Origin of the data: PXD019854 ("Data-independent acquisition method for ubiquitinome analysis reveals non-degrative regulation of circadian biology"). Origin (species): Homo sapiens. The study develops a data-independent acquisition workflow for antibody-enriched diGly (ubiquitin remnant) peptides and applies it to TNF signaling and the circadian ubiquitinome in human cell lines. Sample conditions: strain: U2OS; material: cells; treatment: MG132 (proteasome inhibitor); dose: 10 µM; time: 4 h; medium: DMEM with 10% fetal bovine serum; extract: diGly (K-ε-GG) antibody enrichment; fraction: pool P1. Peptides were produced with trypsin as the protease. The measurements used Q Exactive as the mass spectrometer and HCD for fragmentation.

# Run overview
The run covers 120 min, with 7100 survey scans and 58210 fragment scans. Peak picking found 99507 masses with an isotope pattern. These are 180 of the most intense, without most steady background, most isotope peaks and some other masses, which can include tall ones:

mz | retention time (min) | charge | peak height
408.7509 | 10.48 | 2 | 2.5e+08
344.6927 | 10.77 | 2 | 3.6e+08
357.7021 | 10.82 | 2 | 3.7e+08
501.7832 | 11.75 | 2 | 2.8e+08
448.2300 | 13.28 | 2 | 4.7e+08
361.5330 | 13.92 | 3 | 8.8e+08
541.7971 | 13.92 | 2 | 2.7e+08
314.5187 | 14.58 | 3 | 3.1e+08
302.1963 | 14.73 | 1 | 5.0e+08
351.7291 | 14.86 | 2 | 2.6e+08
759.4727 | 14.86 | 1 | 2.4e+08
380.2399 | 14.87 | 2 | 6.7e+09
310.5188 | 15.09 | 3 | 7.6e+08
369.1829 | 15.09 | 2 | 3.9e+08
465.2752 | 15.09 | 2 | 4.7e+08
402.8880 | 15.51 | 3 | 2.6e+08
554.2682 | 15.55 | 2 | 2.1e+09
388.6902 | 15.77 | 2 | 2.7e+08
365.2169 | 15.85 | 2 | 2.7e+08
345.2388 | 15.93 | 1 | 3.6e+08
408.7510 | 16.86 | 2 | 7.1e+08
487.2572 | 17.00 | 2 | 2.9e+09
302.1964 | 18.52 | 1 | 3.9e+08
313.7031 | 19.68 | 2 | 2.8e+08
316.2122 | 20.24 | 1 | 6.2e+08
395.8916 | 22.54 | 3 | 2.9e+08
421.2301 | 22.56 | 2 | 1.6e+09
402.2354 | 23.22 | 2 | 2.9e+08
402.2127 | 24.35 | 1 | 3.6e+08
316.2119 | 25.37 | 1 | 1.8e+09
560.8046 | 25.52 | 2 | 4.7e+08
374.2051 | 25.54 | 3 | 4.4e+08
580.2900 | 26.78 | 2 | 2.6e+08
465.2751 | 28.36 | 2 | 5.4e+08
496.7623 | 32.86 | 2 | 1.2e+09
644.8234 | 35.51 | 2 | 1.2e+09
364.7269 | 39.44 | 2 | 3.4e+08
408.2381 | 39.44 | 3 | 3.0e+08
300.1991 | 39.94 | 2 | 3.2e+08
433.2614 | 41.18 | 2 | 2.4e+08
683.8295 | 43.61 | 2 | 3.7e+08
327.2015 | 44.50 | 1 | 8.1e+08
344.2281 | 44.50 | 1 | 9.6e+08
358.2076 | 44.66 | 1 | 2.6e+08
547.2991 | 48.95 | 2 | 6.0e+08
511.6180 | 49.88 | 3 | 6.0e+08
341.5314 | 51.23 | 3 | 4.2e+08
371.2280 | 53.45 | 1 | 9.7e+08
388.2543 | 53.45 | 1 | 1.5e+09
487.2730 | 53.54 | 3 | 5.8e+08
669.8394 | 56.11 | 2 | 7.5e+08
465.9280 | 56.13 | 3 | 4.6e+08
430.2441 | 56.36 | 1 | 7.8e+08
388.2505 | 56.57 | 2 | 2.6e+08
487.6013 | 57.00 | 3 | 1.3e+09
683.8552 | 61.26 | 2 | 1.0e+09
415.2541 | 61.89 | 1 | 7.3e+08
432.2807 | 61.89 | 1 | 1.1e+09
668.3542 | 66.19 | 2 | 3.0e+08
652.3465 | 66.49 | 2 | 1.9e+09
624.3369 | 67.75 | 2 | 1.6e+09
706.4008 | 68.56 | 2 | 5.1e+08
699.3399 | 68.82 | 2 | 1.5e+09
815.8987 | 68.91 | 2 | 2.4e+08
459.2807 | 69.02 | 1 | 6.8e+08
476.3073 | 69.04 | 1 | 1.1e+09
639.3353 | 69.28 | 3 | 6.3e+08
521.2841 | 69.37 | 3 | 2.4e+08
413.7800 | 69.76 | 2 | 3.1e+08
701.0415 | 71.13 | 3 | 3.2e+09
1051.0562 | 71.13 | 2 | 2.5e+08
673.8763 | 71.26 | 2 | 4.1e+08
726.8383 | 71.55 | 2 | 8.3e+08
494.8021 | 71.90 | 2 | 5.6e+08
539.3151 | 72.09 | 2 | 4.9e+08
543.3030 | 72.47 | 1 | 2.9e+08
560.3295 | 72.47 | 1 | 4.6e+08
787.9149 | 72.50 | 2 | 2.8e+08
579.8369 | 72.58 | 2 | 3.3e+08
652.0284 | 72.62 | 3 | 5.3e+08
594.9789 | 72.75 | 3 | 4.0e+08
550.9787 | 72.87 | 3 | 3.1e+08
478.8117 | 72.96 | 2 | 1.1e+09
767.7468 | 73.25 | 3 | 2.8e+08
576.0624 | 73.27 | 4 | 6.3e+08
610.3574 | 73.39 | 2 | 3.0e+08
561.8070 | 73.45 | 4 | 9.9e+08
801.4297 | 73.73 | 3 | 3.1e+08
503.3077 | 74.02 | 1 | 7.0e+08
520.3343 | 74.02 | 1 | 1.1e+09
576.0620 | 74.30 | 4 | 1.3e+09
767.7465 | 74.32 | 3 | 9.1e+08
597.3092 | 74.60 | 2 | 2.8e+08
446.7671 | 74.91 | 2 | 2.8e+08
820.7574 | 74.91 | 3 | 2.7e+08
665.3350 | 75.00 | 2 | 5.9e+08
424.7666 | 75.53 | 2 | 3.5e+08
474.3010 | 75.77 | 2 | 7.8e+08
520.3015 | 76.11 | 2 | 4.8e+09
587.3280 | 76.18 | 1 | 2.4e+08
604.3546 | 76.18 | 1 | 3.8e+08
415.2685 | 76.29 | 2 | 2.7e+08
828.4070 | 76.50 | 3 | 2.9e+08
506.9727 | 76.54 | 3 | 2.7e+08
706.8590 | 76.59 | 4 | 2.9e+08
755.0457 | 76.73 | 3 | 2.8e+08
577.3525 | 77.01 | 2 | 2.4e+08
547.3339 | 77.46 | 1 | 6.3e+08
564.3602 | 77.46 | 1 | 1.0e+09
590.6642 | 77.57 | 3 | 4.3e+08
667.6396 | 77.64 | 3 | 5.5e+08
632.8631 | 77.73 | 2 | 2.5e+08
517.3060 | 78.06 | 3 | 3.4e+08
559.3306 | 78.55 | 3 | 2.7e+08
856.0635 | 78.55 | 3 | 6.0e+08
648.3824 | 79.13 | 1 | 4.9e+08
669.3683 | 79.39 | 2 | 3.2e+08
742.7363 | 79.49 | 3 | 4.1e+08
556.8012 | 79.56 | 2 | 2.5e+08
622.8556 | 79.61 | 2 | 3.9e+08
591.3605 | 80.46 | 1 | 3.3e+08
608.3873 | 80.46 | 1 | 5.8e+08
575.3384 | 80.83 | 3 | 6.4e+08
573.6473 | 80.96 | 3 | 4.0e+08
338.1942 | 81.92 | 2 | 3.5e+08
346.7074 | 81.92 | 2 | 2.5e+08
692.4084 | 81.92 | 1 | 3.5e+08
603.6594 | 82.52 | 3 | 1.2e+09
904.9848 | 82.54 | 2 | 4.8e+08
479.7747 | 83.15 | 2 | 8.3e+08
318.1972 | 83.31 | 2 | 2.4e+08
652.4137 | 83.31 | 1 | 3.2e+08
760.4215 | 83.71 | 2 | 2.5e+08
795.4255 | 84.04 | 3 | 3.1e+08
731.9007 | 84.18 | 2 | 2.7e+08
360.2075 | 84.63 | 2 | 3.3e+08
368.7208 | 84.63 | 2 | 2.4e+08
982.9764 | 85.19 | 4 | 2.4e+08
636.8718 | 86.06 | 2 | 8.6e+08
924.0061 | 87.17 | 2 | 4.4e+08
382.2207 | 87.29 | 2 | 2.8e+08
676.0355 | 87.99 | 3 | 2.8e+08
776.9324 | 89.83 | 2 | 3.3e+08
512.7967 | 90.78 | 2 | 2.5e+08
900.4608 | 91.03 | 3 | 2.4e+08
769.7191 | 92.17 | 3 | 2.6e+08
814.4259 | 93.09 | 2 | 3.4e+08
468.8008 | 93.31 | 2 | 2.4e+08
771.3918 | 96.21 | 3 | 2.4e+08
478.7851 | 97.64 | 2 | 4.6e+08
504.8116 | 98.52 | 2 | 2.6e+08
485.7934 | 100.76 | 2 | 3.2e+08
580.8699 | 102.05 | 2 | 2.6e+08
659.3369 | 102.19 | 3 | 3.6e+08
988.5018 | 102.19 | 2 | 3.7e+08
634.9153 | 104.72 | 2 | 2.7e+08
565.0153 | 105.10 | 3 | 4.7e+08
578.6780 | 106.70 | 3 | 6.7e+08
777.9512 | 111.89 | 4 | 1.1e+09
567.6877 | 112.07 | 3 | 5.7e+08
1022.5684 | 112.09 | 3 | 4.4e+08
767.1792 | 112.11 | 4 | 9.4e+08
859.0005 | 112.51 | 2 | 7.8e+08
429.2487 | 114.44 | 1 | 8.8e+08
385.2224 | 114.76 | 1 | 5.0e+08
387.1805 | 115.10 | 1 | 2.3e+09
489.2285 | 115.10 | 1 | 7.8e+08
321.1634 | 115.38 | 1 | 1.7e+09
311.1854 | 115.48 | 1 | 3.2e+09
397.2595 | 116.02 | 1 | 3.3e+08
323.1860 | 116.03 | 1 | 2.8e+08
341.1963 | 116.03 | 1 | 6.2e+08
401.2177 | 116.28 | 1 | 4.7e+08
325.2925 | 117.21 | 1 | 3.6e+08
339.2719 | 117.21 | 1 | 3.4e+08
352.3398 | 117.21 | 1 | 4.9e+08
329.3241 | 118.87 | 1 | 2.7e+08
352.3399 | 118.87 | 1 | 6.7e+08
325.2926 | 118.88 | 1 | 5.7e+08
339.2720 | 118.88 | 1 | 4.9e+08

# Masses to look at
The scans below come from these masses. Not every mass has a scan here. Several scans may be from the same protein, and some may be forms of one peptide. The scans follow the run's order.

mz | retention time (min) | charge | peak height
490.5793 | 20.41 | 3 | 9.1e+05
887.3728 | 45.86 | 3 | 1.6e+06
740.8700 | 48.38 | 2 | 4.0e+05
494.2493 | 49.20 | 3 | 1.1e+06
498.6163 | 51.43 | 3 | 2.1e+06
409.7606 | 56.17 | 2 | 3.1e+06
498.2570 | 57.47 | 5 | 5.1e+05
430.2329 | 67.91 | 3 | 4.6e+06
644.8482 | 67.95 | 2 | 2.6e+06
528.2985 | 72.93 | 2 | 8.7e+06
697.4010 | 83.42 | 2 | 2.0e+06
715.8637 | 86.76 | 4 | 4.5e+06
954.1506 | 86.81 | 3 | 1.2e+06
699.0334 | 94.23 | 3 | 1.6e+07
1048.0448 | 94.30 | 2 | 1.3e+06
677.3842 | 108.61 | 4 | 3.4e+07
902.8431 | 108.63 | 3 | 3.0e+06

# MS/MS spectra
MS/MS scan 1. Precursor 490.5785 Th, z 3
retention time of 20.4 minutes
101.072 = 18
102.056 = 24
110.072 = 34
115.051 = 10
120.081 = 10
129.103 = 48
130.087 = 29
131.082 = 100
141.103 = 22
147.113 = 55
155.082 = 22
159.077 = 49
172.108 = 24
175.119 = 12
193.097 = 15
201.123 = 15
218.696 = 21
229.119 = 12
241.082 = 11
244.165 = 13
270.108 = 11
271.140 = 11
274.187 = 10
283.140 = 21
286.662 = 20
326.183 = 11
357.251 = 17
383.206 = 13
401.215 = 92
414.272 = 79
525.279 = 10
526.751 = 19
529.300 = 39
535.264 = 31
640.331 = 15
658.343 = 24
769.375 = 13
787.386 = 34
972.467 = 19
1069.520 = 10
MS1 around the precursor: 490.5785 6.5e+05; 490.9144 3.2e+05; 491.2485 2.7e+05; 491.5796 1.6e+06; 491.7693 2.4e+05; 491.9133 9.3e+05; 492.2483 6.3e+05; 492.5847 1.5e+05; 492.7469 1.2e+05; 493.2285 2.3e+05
Top hit: SAK(+114.04)PGQEEDGPLK
P(correct): 99%
Annotation: 147.113 is y1, 357.251 is y3, 414.272 is y4, 529.300 is y5, 658.343 is y6, 787.386 is y7, 972.467 is y9, 1069.520 is y10, 535.264 is y10++, 159.077 is b2, 401.215 is b3, 129.103 is y1-H2O, 130.087 is y1-NH3, 640.331 is y6-H2O, 769.375 is y7-H2O, 526.751 is y10-NH3++, 383.206 is b3-H2O, 131.082 is a2, 155.082 is PG internal, 270.108 is DGP internal, 283.140 is PGQ internal, 525.279 is K(+114.04)PGQ internal, 101.072 is Q immonium, 102.056 is E immonium

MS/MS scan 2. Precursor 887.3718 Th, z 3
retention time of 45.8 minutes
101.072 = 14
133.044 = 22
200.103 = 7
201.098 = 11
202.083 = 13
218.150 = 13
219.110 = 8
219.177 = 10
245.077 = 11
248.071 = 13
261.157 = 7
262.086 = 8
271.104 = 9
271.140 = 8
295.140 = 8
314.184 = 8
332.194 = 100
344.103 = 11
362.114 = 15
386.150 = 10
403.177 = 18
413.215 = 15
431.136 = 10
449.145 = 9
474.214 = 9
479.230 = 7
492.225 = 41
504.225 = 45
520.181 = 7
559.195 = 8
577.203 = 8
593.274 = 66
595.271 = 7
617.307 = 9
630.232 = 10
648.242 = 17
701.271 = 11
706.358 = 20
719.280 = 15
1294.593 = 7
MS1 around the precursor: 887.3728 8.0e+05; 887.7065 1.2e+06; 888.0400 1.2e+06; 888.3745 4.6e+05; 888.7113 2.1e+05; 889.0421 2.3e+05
Top hit: GGSC(+57.02)SQAAC(+57.02)SNSAQGSDESLITC(+57.02)K(+114.04)A
P(correct): 90%
Annotation: 332.194 is y2, 492.225 is y3, 593.274 is y4, 706.358 is y5, 1294.593 is y11, 202.083 is b3, 362.114 is b4, 449.145 is b5, 577.203 is b6, 648.242 is b7, 719.280 is b8, 314.184 is y2-H2O, 474.214 is y3-H2O, 344.103 is b4-H2O, 431.136 is b5-H2O, 559.195 is b6-H2O, 630.232 is b7-H2O, 701.271 is b8-H2O, 200.103 is QA internal, 245.077 is DE internal, 248.071 is SC(+57.02) internal, 262.086 is TC(+57.02) internal, 271.140 is QAA internal, 403.177 is C(+57.02)K(+114.04) internal, 504.225 is TC(+57.02)K(+114.04) internal, 617.307 is ITC(+57.02)K(+114.04) internal, 101.072 is Q immonium, 133.044 is C(cam) immonium

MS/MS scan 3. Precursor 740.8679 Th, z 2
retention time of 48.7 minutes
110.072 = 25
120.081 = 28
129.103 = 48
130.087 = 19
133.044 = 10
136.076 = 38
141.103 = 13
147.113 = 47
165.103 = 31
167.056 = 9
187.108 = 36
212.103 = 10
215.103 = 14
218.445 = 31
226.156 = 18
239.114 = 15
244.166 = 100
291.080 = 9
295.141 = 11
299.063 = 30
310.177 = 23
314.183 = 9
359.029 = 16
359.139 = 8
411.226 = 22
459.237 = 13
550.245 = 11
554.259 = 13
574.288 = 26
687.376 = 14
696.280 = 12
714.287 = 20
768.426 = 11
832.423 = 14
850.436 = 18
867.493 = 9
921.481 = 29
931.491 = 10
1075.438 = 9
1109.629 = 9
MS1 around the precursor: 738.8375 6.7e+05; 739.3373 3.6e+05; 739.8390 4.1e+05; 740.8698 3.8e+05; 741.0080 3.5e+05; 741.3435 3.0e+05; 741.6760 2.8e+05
Top hit: FC(+57.02)K(+114.04)VM(+15.99)VDNIPK
P(correct): 90%
Annotation: 147.113 is y1, 244.166 is y2, 832.423 is y7, 931.491 is y8, 550.245 is b3, 129.103 is y1-H2O, 130.087 is y1-NH3, 226.156 is y2-H2O, 768.426 is y7-CH4SO, 867.493 is y8-CH4SO, 1109.629 is y9-CH4SO, 120.081 is F immonium, 133.044 is C(cam) immonium

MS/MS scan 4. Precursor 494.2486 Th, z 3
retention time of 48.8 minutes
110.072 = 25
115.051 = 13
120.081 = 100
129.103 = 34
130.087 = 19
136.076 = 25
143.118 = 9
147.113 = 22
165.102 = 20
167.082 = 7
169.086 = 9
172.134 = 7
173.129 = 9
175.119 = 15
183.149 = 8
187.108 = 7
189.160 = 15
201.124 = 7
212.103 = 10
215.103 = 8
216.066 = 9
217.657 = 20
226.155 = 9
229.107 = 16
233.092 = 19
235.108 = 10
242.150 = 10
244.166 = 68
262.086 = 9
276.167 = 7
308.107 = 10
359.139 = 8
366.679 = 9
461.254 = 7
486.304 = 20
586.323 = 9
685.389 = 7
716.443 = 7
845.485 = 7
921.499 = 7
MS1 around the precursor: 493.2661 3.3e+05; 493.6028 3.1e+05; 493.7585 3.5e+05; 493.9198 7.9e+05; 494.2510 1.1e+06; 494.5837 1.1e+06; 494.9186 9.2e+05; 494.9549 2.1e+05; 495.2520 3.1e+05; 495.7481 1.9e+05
Top hit: FC(+57.02)K(+114.04)VM(+15.99)VDNIPK
P(correct): 99%
Annotation: 147.113 is y1, 244.166 is y2, 586.323 is y5, 685.389 is y6, 308.107 is b2, 129.103 is y1-H2O, 130.087 is y1-NH3, 226.155 is y2-H2O, 120.081 is F immonium

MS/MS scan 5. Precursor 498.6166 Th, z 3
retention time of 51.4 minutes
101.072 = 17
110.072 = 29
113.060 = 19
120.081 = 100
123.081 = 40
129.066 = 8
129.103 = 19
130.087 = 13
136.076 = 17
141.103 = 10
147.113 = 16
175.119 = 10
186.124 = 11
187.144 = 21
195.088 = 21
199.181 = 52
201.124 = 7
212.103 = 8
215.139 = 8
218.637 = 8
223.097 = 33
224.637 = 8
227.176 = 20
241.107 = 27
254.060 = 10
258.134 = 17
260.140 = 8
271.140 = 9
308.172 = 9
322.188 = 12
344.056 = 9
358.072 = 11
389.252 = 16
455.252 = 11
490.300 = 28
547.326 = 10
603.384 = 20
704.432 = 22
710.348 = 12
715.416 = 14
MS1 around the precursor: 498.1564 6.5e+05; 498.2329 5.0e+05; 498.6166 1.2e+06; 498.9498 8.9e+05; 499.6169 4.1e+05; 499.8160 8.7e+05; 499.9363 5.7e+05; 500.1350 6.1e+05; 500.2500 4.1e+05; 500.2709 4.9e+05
Top hit: ILSSQNFTLTK(+114.04)K
P(correct): 99%
Annotation: 147.113 is y1, 389.252 is y2, 490.300 is y3, 603.384 is y4, 704.432 is y5, 227.176 is b2, 129.103 is y1-H2O, 130.087 is y1-NH3, 199.181 is a2, 101.072 is Q immonium, 120.081 is F immonium

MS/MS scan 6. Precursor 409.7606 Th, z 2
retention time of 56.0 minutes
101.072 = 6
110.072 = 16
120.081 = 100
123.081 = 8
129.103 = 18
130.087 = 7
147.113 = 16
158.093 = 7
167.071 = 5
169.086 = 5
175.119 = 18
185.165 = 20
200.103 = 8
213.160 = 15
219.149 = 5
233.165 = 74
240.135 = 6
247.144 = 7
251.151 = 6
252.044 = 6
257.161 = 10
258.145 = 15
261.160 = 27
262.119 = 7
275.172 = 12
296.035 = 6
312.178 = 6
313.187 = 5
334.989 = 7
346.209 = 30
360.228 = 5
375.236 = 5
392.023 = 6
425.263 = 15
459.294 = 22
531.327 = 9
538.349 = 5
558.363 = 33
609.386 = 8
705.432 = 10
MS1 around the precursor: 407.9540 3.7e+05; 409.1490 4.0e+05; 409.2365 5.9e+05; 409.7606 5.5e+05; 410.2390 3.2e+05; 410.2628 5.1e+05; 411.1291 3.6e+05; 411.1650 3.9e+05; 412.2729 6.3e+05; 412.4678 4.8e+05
Top hit: LFVIAQK
P(correct): 95%
Annotation: 147.113 is y1, 275.172 is y2, 346.209 is y3, 459.294 is y4, 558.363 is y5, 705.432 is y6, 261.160 is b2, 360.228 is b3, 129.103 is y1-H2O, 130.087 is y1-NH3, 257.161 is y2-H2O, 258.145 is y2-NH3, 233.165 is a2, 185.165 is VI-CO internal, 200.103 is AQ internal, 213.160 is VI internal, 219.149 is FV-CO internal, 247.144 is FV internal, 313.187 is IAQ internal, 101.072 is Q immonium, 120.081 is F immonium

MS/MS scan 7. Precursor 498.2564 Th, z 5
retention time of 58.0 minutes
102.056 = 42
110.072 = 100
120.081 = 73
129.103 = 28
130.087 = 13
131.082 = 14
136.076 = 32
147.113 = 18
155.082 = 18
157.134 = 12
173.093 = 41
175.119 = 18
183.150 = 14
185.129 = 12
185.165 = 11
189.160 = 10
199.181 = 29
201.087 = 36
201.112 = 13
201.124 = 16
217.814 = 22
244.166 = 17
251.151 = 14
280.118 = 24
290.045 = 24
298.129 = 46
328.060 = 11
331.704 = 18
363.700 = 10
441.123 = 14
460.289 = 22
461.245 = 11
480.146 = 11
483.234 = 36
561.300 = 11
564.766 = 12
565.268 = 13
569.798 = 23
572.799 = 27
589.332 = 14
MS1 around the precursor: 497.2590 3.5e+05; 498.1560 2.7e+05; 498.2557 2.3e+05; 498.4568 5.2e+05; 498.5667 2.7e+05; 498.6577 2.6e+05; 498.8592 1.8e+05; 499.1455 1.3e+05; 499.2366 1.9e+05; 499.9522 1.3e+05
Top hit: AEPPK(+114.04)THVTHHPLSDHEATLR
P(correct): 90%
Annotation: 175.119 is y1, 460.289 is y4, 589.332 is y5, 363.700 is y6++, 569.798 is y10++, 201.087 is b2, 173.093 is a2, 102.056 is E immonium, 110.072 is H immonium

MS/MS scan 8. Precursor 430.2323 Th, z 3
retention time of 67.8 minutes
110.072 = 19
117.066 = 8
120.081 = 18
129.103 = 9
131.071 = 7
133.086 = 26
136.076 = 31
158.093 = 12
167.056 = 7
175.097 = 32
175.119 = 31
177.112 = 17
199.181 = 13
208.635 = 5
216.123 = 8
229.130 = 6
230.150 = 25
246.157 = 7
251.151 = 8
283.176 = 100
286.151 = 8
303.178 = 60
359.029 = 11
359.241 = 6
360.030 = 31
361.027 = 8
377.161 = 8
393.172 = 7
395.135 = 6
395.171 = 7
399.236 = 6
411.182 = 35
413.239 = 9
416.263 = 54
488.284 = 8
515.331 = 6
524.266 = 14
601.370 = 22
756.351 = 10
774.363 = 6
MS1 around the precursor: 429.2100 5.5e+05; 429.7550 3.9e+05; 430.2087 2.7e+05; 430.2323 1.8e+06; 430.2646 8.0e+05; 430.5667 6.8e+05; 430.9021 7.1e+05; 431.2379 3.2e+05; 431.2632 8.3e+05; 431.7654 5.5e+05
Top hit: C(+57.02)LHIYSVLGAR
P(correct): 99%
Annotation: 175.119 is y1, 246.157 is y2, 303.178 is y3, 416.263 is y4, 208.635 is y4++, 515.331 is y5, 411.182 is b3, 524.266 is b4, 774.363 is b6, 158.093 is y1-NH3, 229.130 is y2-NH3, 286.151 is y3-NH3, 399.236 is y4-NH3, 393.172 is b3-H2O, 756.351 is b6-H2O, 251.151 is LH internal, 110.072 is H immonium, 136.076 is Y immonium

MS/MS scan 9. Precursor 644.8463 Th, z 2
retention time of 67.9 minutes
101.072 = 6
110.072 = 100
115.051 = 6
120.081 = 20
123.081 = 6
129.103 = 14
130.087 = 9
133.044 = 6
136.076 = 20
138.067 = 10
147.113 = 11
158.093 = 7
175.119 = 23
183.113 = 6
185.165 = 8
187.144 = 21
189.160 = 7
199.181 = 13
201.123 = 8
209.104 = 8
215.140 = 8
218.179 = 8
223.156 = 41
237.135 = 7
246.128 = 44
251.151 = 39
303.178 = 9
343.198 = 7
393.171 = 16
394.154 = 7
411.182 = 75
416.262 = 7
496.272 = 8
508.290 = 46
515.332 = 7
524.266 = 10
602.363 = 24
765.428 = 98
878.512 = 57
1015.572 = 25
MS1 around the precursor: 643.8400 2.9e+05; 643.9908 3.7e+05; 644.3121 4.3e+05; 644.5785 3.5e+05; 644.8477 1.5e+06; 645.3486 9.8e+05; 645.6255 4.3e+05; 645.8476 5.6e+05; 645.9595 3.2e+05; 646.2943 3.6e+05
The same neutral mass as scan 8, in a different charge state and at about the same time. The peaks in common include scan 8's b3, b4, y1, y3, y4 and y5.
Top hit: C(+57.02)LHIYSVLGAR
P(correct): 99%
Annotation: 175.119 is y1, 303.178 is y3, 416.262 is y4, 515.332 is y5, 602.363 is y6, 765.428 is y7, 878.512 is y8, 1015.572 is y9, 508.290 is y9++, 411.182 is b3, 524.266 is b4, 158.093 is y1-NH3, 393.171 is b3-H2O, 133.044 is a1, 246.128 is a2, 496.272 is a4, 223.156 is LH-CO internal, 251.151 is LH internal, 110.072 is H immonium, 136.076 is Y immonium

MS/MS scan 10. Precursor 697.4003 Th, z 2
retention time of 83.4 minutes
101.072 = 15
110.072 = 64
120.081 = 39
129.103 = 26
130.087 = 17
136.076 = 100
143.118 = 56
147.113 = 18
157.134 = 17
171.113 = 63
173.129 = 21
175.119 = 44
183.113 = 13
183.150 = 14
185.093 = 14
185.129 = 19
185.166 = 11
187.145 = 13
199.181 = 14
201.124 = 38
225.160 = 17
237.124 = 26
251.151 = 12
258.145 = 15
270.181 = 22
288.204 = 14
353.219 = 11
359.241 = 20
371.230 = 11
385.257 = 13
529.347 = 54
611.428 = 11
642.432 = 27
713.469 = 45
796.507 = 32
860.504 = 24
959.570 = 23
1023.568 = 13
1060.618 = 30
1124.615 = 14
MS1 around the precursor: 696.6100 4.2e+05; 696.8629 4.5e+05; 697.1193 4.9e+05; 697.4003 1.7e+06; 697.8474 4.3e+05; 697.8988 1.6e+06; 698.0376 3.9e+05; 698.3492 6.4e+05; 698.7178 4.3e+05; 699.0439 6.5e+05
Top hit: GLVTYM(+15.99)ALGLALR
P(correct): 99%
Annotation: 175.119 is y1, 288.204 is y2, 359.241 is y3, 529.347 is y5, 642.432 is y6, 713.469 is y7, 860.504 is y8, 1023.568 is y9, 1124.615 is y10, 171.113 is b2, 270.181 is b3, 371.230 is b4, 796.507 is y8-CH4SO, 959.570 is y9-CH4SO, 1060.618 is y10-CH4SO, 353.219 is b4-H2O, 143.118 is a2, 157.134 is AL-CO internal, 173.129 is VT-CO internal, 183.113 is VT-H2O internal, 185.129 is AL internal, 201.124 is VT internal, 136.076 is Y immonium

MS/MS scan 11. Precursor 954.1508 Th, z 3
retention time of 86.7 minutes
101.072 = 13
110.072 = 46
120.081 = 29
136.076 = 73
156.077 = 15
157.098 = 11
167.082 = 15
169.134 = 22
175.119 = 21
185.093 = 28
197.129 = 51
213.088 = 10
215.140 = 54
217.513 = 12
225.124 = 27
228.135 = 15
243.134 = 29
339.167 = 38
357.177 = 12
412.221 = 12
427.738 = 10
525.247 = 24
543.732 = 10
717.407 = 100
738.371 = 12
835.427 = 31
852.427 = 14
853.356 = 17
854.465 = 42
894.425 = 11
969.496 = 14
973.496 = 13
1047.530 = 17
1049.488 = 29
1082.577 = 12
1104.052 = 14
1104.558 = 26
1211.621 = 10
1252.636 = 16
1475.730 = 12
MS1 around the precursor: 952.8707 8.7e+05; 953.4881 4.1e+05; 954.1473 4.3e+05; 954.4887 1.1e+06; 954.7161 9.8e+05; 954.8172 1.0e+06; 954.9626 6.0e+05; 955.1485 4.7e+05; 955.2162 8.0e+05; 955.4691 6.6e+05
Top hit: ELNPSLNFK(+114.04)EVTYELDHPGFQIR
P(correct): 99%
Annotation: 175.119 is y1, 717.407 is y6, 854.465 is y7, 427.738 is y7++, 969.496 is y8, 1082.577 is y9, 1211.621 is y10, 1475.730 is y12, 738.371 is y12++, 852.427 is y14++, 973.496 is y15++, 1104.052 is y17++, 1252.636 is y20++, 835.427 is y20+++, 243.134 is b2, 357.177 is b3, 225.124 is b2-H2O, 339.167 is b3-H2O, 215.140 is a2, 157.098 is PS-CO internal, 167.082 is PS-H2O internal, 185.093 is PS internal, 228.135 is LN internal, 412.221 is LNPS internal, 101.072 is Q immonium, 110.072 is H immonium, 120.081 is F immonium, 136.076 is Y immonium, 1104.558 is y17++ isotope

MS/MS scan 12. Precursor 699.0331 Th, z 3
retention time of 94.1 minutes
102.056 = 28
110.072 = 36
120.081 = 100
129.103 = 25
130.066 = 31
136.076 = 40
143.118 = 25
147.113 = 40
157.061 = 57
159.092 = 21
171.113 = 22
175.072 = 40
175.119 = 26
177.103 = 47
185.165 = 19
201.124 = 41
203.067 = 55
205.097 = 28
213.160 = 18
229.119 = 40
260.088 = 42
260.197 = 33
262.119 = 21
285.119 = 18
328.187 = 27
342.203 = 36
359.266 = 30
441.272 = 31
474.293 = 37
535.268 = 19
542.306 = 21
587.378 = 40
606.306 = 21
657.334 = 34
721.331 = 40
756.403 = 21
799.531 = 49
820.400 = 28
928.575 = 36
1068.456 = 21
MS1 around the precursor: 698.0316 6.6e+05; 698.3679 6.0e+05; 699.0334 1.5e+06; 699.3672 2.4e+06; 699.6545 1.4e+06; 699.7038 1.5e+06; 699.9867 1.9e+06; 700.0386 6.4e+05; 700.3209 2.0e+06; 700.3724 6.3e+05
Top hit: SDGAQAHTWNVEVLIDVLK
P(correct): 99%
Annotation: 147.113 is y1, 260.197 is y2, 359.266 is y3, 474.293 is y4, 587.378 is y5, 799.531 is y7, 928.575 is y8, 203.067 is b2, 260.088 is b3, 1068.456 is b10, 129.103 is y1-H2O, 175.072 is a2, 328.187 is VEV internal, 342.203 is EVL internal, 441.272 is VEVL internal, 102.056 is E immonium, 110.072 is H immonium, 159.092 is W immonium

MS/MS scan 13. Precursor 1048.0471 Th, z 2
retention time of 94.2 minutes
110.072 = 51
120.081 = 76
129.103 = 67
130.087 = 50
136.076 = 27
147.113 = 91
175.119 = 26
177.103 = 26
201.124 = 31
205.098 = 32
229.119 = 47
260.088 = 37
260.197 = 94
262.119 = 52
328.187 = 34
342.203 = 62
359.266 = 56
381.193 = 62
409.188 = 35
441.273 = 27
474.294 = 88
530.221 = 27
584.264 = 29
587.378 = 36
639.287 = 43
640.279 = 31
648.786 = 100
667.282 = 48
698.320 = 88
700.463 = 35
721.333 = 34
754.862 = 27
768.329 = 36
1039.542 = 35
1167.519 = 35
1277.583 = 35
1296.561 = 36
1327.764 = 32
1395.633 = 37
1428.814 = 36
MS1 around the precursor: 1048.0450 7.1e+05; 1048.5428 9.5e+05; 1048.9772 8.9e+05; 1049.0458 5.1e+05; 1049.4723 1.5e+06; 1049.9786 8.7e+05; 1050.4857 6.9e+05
Same neutral mass as scan 12, in a different charge state and at about the same time. Shared peaks include that scan's b3, y1, y2, y3, y4 and y5.
Top hit: SDGAQAHTWNVEVLIDVLK
P(correct): 99%
Annotation: 147.113 is y1, 260.197 is y2, 359.266 is y3, 474.294 is y4, 587.378 is y5, 700.463 is y6, 1327.764 is y11, 1428.814 is y12, 260.088 is b3, 530.221 is b6, 667.282 is b7, 768.329 is b8, 1167.519 is b11, 584.264 is b11++, 1296.561 is b12, 648.786 is b12++, 1395.633 is b13, 698.320 is b13++, 754.862 is b14++, 129.103 is y1-H2O, 130.087 is y1-NH3, 639.287 is a7, 1039.542 is parent-NH3++, 201.124 is VE-CO internal, 229.119 is VE internal, 328.187 is VEV internal, 342.203 is EVL internal, 441.273 is VEVL internal, 110.072 is H immonium

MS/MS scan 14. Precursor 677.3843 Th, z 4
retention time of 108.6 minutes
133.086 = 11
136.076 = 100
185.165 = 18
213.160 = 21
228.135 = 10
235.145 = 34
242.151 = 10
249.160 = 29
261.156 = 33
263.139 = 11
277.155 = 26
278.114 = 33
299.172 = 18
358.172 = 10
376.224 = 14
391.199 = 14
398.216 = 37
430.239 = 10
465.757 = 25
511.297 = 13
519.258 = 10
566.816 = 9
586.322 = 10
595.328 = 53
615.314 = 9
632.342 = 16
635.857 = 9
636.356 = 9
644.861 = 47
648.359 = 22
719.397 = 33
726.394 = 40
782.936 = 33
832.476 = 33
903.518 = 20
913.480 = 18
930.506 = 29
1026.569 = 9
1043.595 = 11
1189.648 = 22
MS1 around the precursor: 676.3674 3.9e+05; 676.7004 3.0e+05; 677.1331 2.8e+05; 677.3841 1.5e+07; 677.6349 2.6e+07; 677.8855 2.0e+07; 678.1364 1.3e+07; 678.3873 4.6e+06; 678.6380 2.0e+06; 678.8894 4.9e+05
Top hit: YNLQLINALVLYVGTQAIAHIHNK
P(correct): 99%
Annotation: 261.156 is y2, 398.216 is y3, 511.297 is y4, 648.359 is y5, 719.397 is y6, 832.476 is y7, 903.518 is y8, 566.816 is y10++, 1189.648 is y11, 595.328 is y11++, 644.861 is y12++, 430.239 is y12+++, 726.394 is y13++, 782.936 is y14++, 278.114 is b2, 391.199 is b3, 519.258 is b4, 632.342 is b5, 930.506 is b8, 1043.595 is b9, 586.322 is y11-H2O++, 635.857 is y12-H2O++, 615.314 is b5-NH3, 913.480 is b8-NH3, 1026.569 is b9-NH3, 185.165 is LV-CO internal, 213.160 is LV internal, 228.135 is NL internal, 235.145 is YV-CO internal, 242.151 is LQ internal, 249.160 is LY-CO internal, 263.139 is YV internal, 277.155 is LY internal, 299.172 is INA internal, 358.172 is GTQA internal, 376.224 is VLY internal, 136.076 is Y immonium, 636.356 is y12-H2O++ isotope

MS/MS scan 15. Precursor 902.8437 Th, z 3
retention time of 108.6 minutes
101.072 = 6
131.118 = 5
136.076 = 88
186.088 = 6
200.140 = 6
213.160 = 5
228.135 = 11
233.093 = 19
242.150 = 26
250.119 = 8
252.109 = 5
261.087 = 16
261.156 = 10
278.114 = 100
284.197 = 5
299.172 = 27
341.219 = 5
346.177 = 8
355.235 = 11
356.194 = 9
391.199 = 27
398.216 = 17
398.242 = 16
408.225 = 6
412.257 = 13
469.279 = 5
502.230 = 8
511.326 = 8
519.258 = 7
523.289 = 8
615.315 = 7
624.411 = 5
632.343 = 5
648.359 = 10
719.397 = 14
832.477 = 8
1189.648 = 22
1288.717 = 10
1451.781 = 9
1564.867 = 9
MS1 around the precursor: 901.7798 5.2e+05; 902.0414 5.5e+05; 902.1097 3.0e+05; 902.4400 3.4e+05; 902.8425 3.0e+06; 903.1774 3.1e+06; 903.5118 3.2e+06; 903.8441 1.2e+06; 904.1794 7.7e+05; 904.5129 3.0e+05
Same neutral mass as scan 14, at another charge and at about the same time. The peaks in common include scan 14's b4, b5, y2, y3, y5, y6, y7 and y11.
Top hit: YNLQLINALVLYVGTQAIAHIHNK
P(correct): 99%
Annotation: 261.156 is y2, 398.216 is y3, 648.359 is y5, 719.397 is y6, 832.477 is y7, 1189.648 is y11, 1288.717 is y12, 1451.781 is y13, 1564.867 is y14, 278.114 is b2, 391.199 is b3, 519.258 is b4, 632.343 is b5, 261.087 is b2-NH3, 502.230 is b4-NH3, 615.315 is b5-NH3, 250.119 is a2, 186.088 is NA internal, 200.140 is NL-CO internal, 213.160 is LV internal, 228.135 is NL internal, 242.150 is LQ internal, 252.109 is HN internal, 284.197 is ALV internal, 299.172 is INA internal, 341.219 is LIN internal, 355.235 is LQL internal, 356.194 is NLQ internal, 398.242 is NALV internal, 412.257 is LINA internal, 469.279 is NLQL internal, 101.072 is Q immonium, 136.076 is Y immonium

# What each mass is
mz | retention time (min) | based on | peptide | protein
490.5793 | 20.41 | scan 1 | SAK(+114.04)PGQEEDGPLK | TAF6
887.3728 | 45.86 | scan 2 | GGSC(+57.02)SQAAC(+57.02)SNSAQGSDESLITC(+57.02)K(+114.04)A | HLA-C
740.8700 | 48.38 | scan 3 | FC(+57.02)K(+114.04)VM(+15.99)VDNIPK | EXOC6B
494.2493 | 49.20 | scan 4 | FC(+57.02)K(+114.04)VM(+15.99)VDNIPK | EXOC6B
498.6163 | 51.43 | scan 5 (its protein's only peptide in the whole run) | ILSSQNFTLTK(+114.04)K | CCNJL (rests on one peptide)
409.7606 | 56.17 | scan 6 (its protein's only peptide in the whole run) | LFVIAQK | UTP11 (rests on one peptide)
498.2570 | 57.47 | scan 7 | AEPPK(+114.04)THVTHHPLSDHEATLR | HLA-C
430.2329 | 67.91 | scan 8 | C(+57.02)LHIYSVLGAR | EXOC6B
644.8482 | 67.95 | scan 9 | C(+57.02)LHIYSVLGAR | EXOC6B
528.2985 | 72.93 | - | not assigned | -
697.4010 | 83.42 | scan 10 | GLVTYM(+15.99)ALGLALR | CNOT1
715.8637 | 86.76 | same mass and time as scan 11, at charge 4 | ELNPSLNFK(+114.04)EVTYELDHPGFQIR | CNOT1
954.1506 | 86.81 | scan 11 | ELNPSLNFK(+114.04)EVTYELDHPGFQIR | CNOT1
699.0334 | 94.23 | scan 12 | SDGAQAHTWNVEVLIDVLK | CNOT1
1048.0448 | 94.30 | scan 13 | SDGAQAHTWNVEVLIDVLK | CNOT1
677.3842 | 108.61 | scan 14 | YNLQLINALVLYVGTQAIAHIHNK | CNOT1
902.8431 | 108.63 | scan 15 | YNLQLINALVLYVGTQAIAHIHNK | CNOT1

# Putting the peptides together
- Scans 2 and 7: 2 peptides of HLA class I histocompatibility antigen, C alpha chain (HLA-C, P10321). These scans cover residues 206-226 and 342-366 of its 366 residues.
- Scans 3, 4, 8 and 9: 2 peptides of Exocyst complex component 6B (EXOC6B, Q9Y2D4). These scans cover residues 179-189 and 298-308 of its 811 residues.
- Scans 10, 11, 12, 13, 14 and 15: 4 peptides of CCR4-NOT transcription complex subunit 1 (CNOT1, A5YKK6). These scans cover residues 328-369, 924-936 and 2210-2233 of its 2376 residues.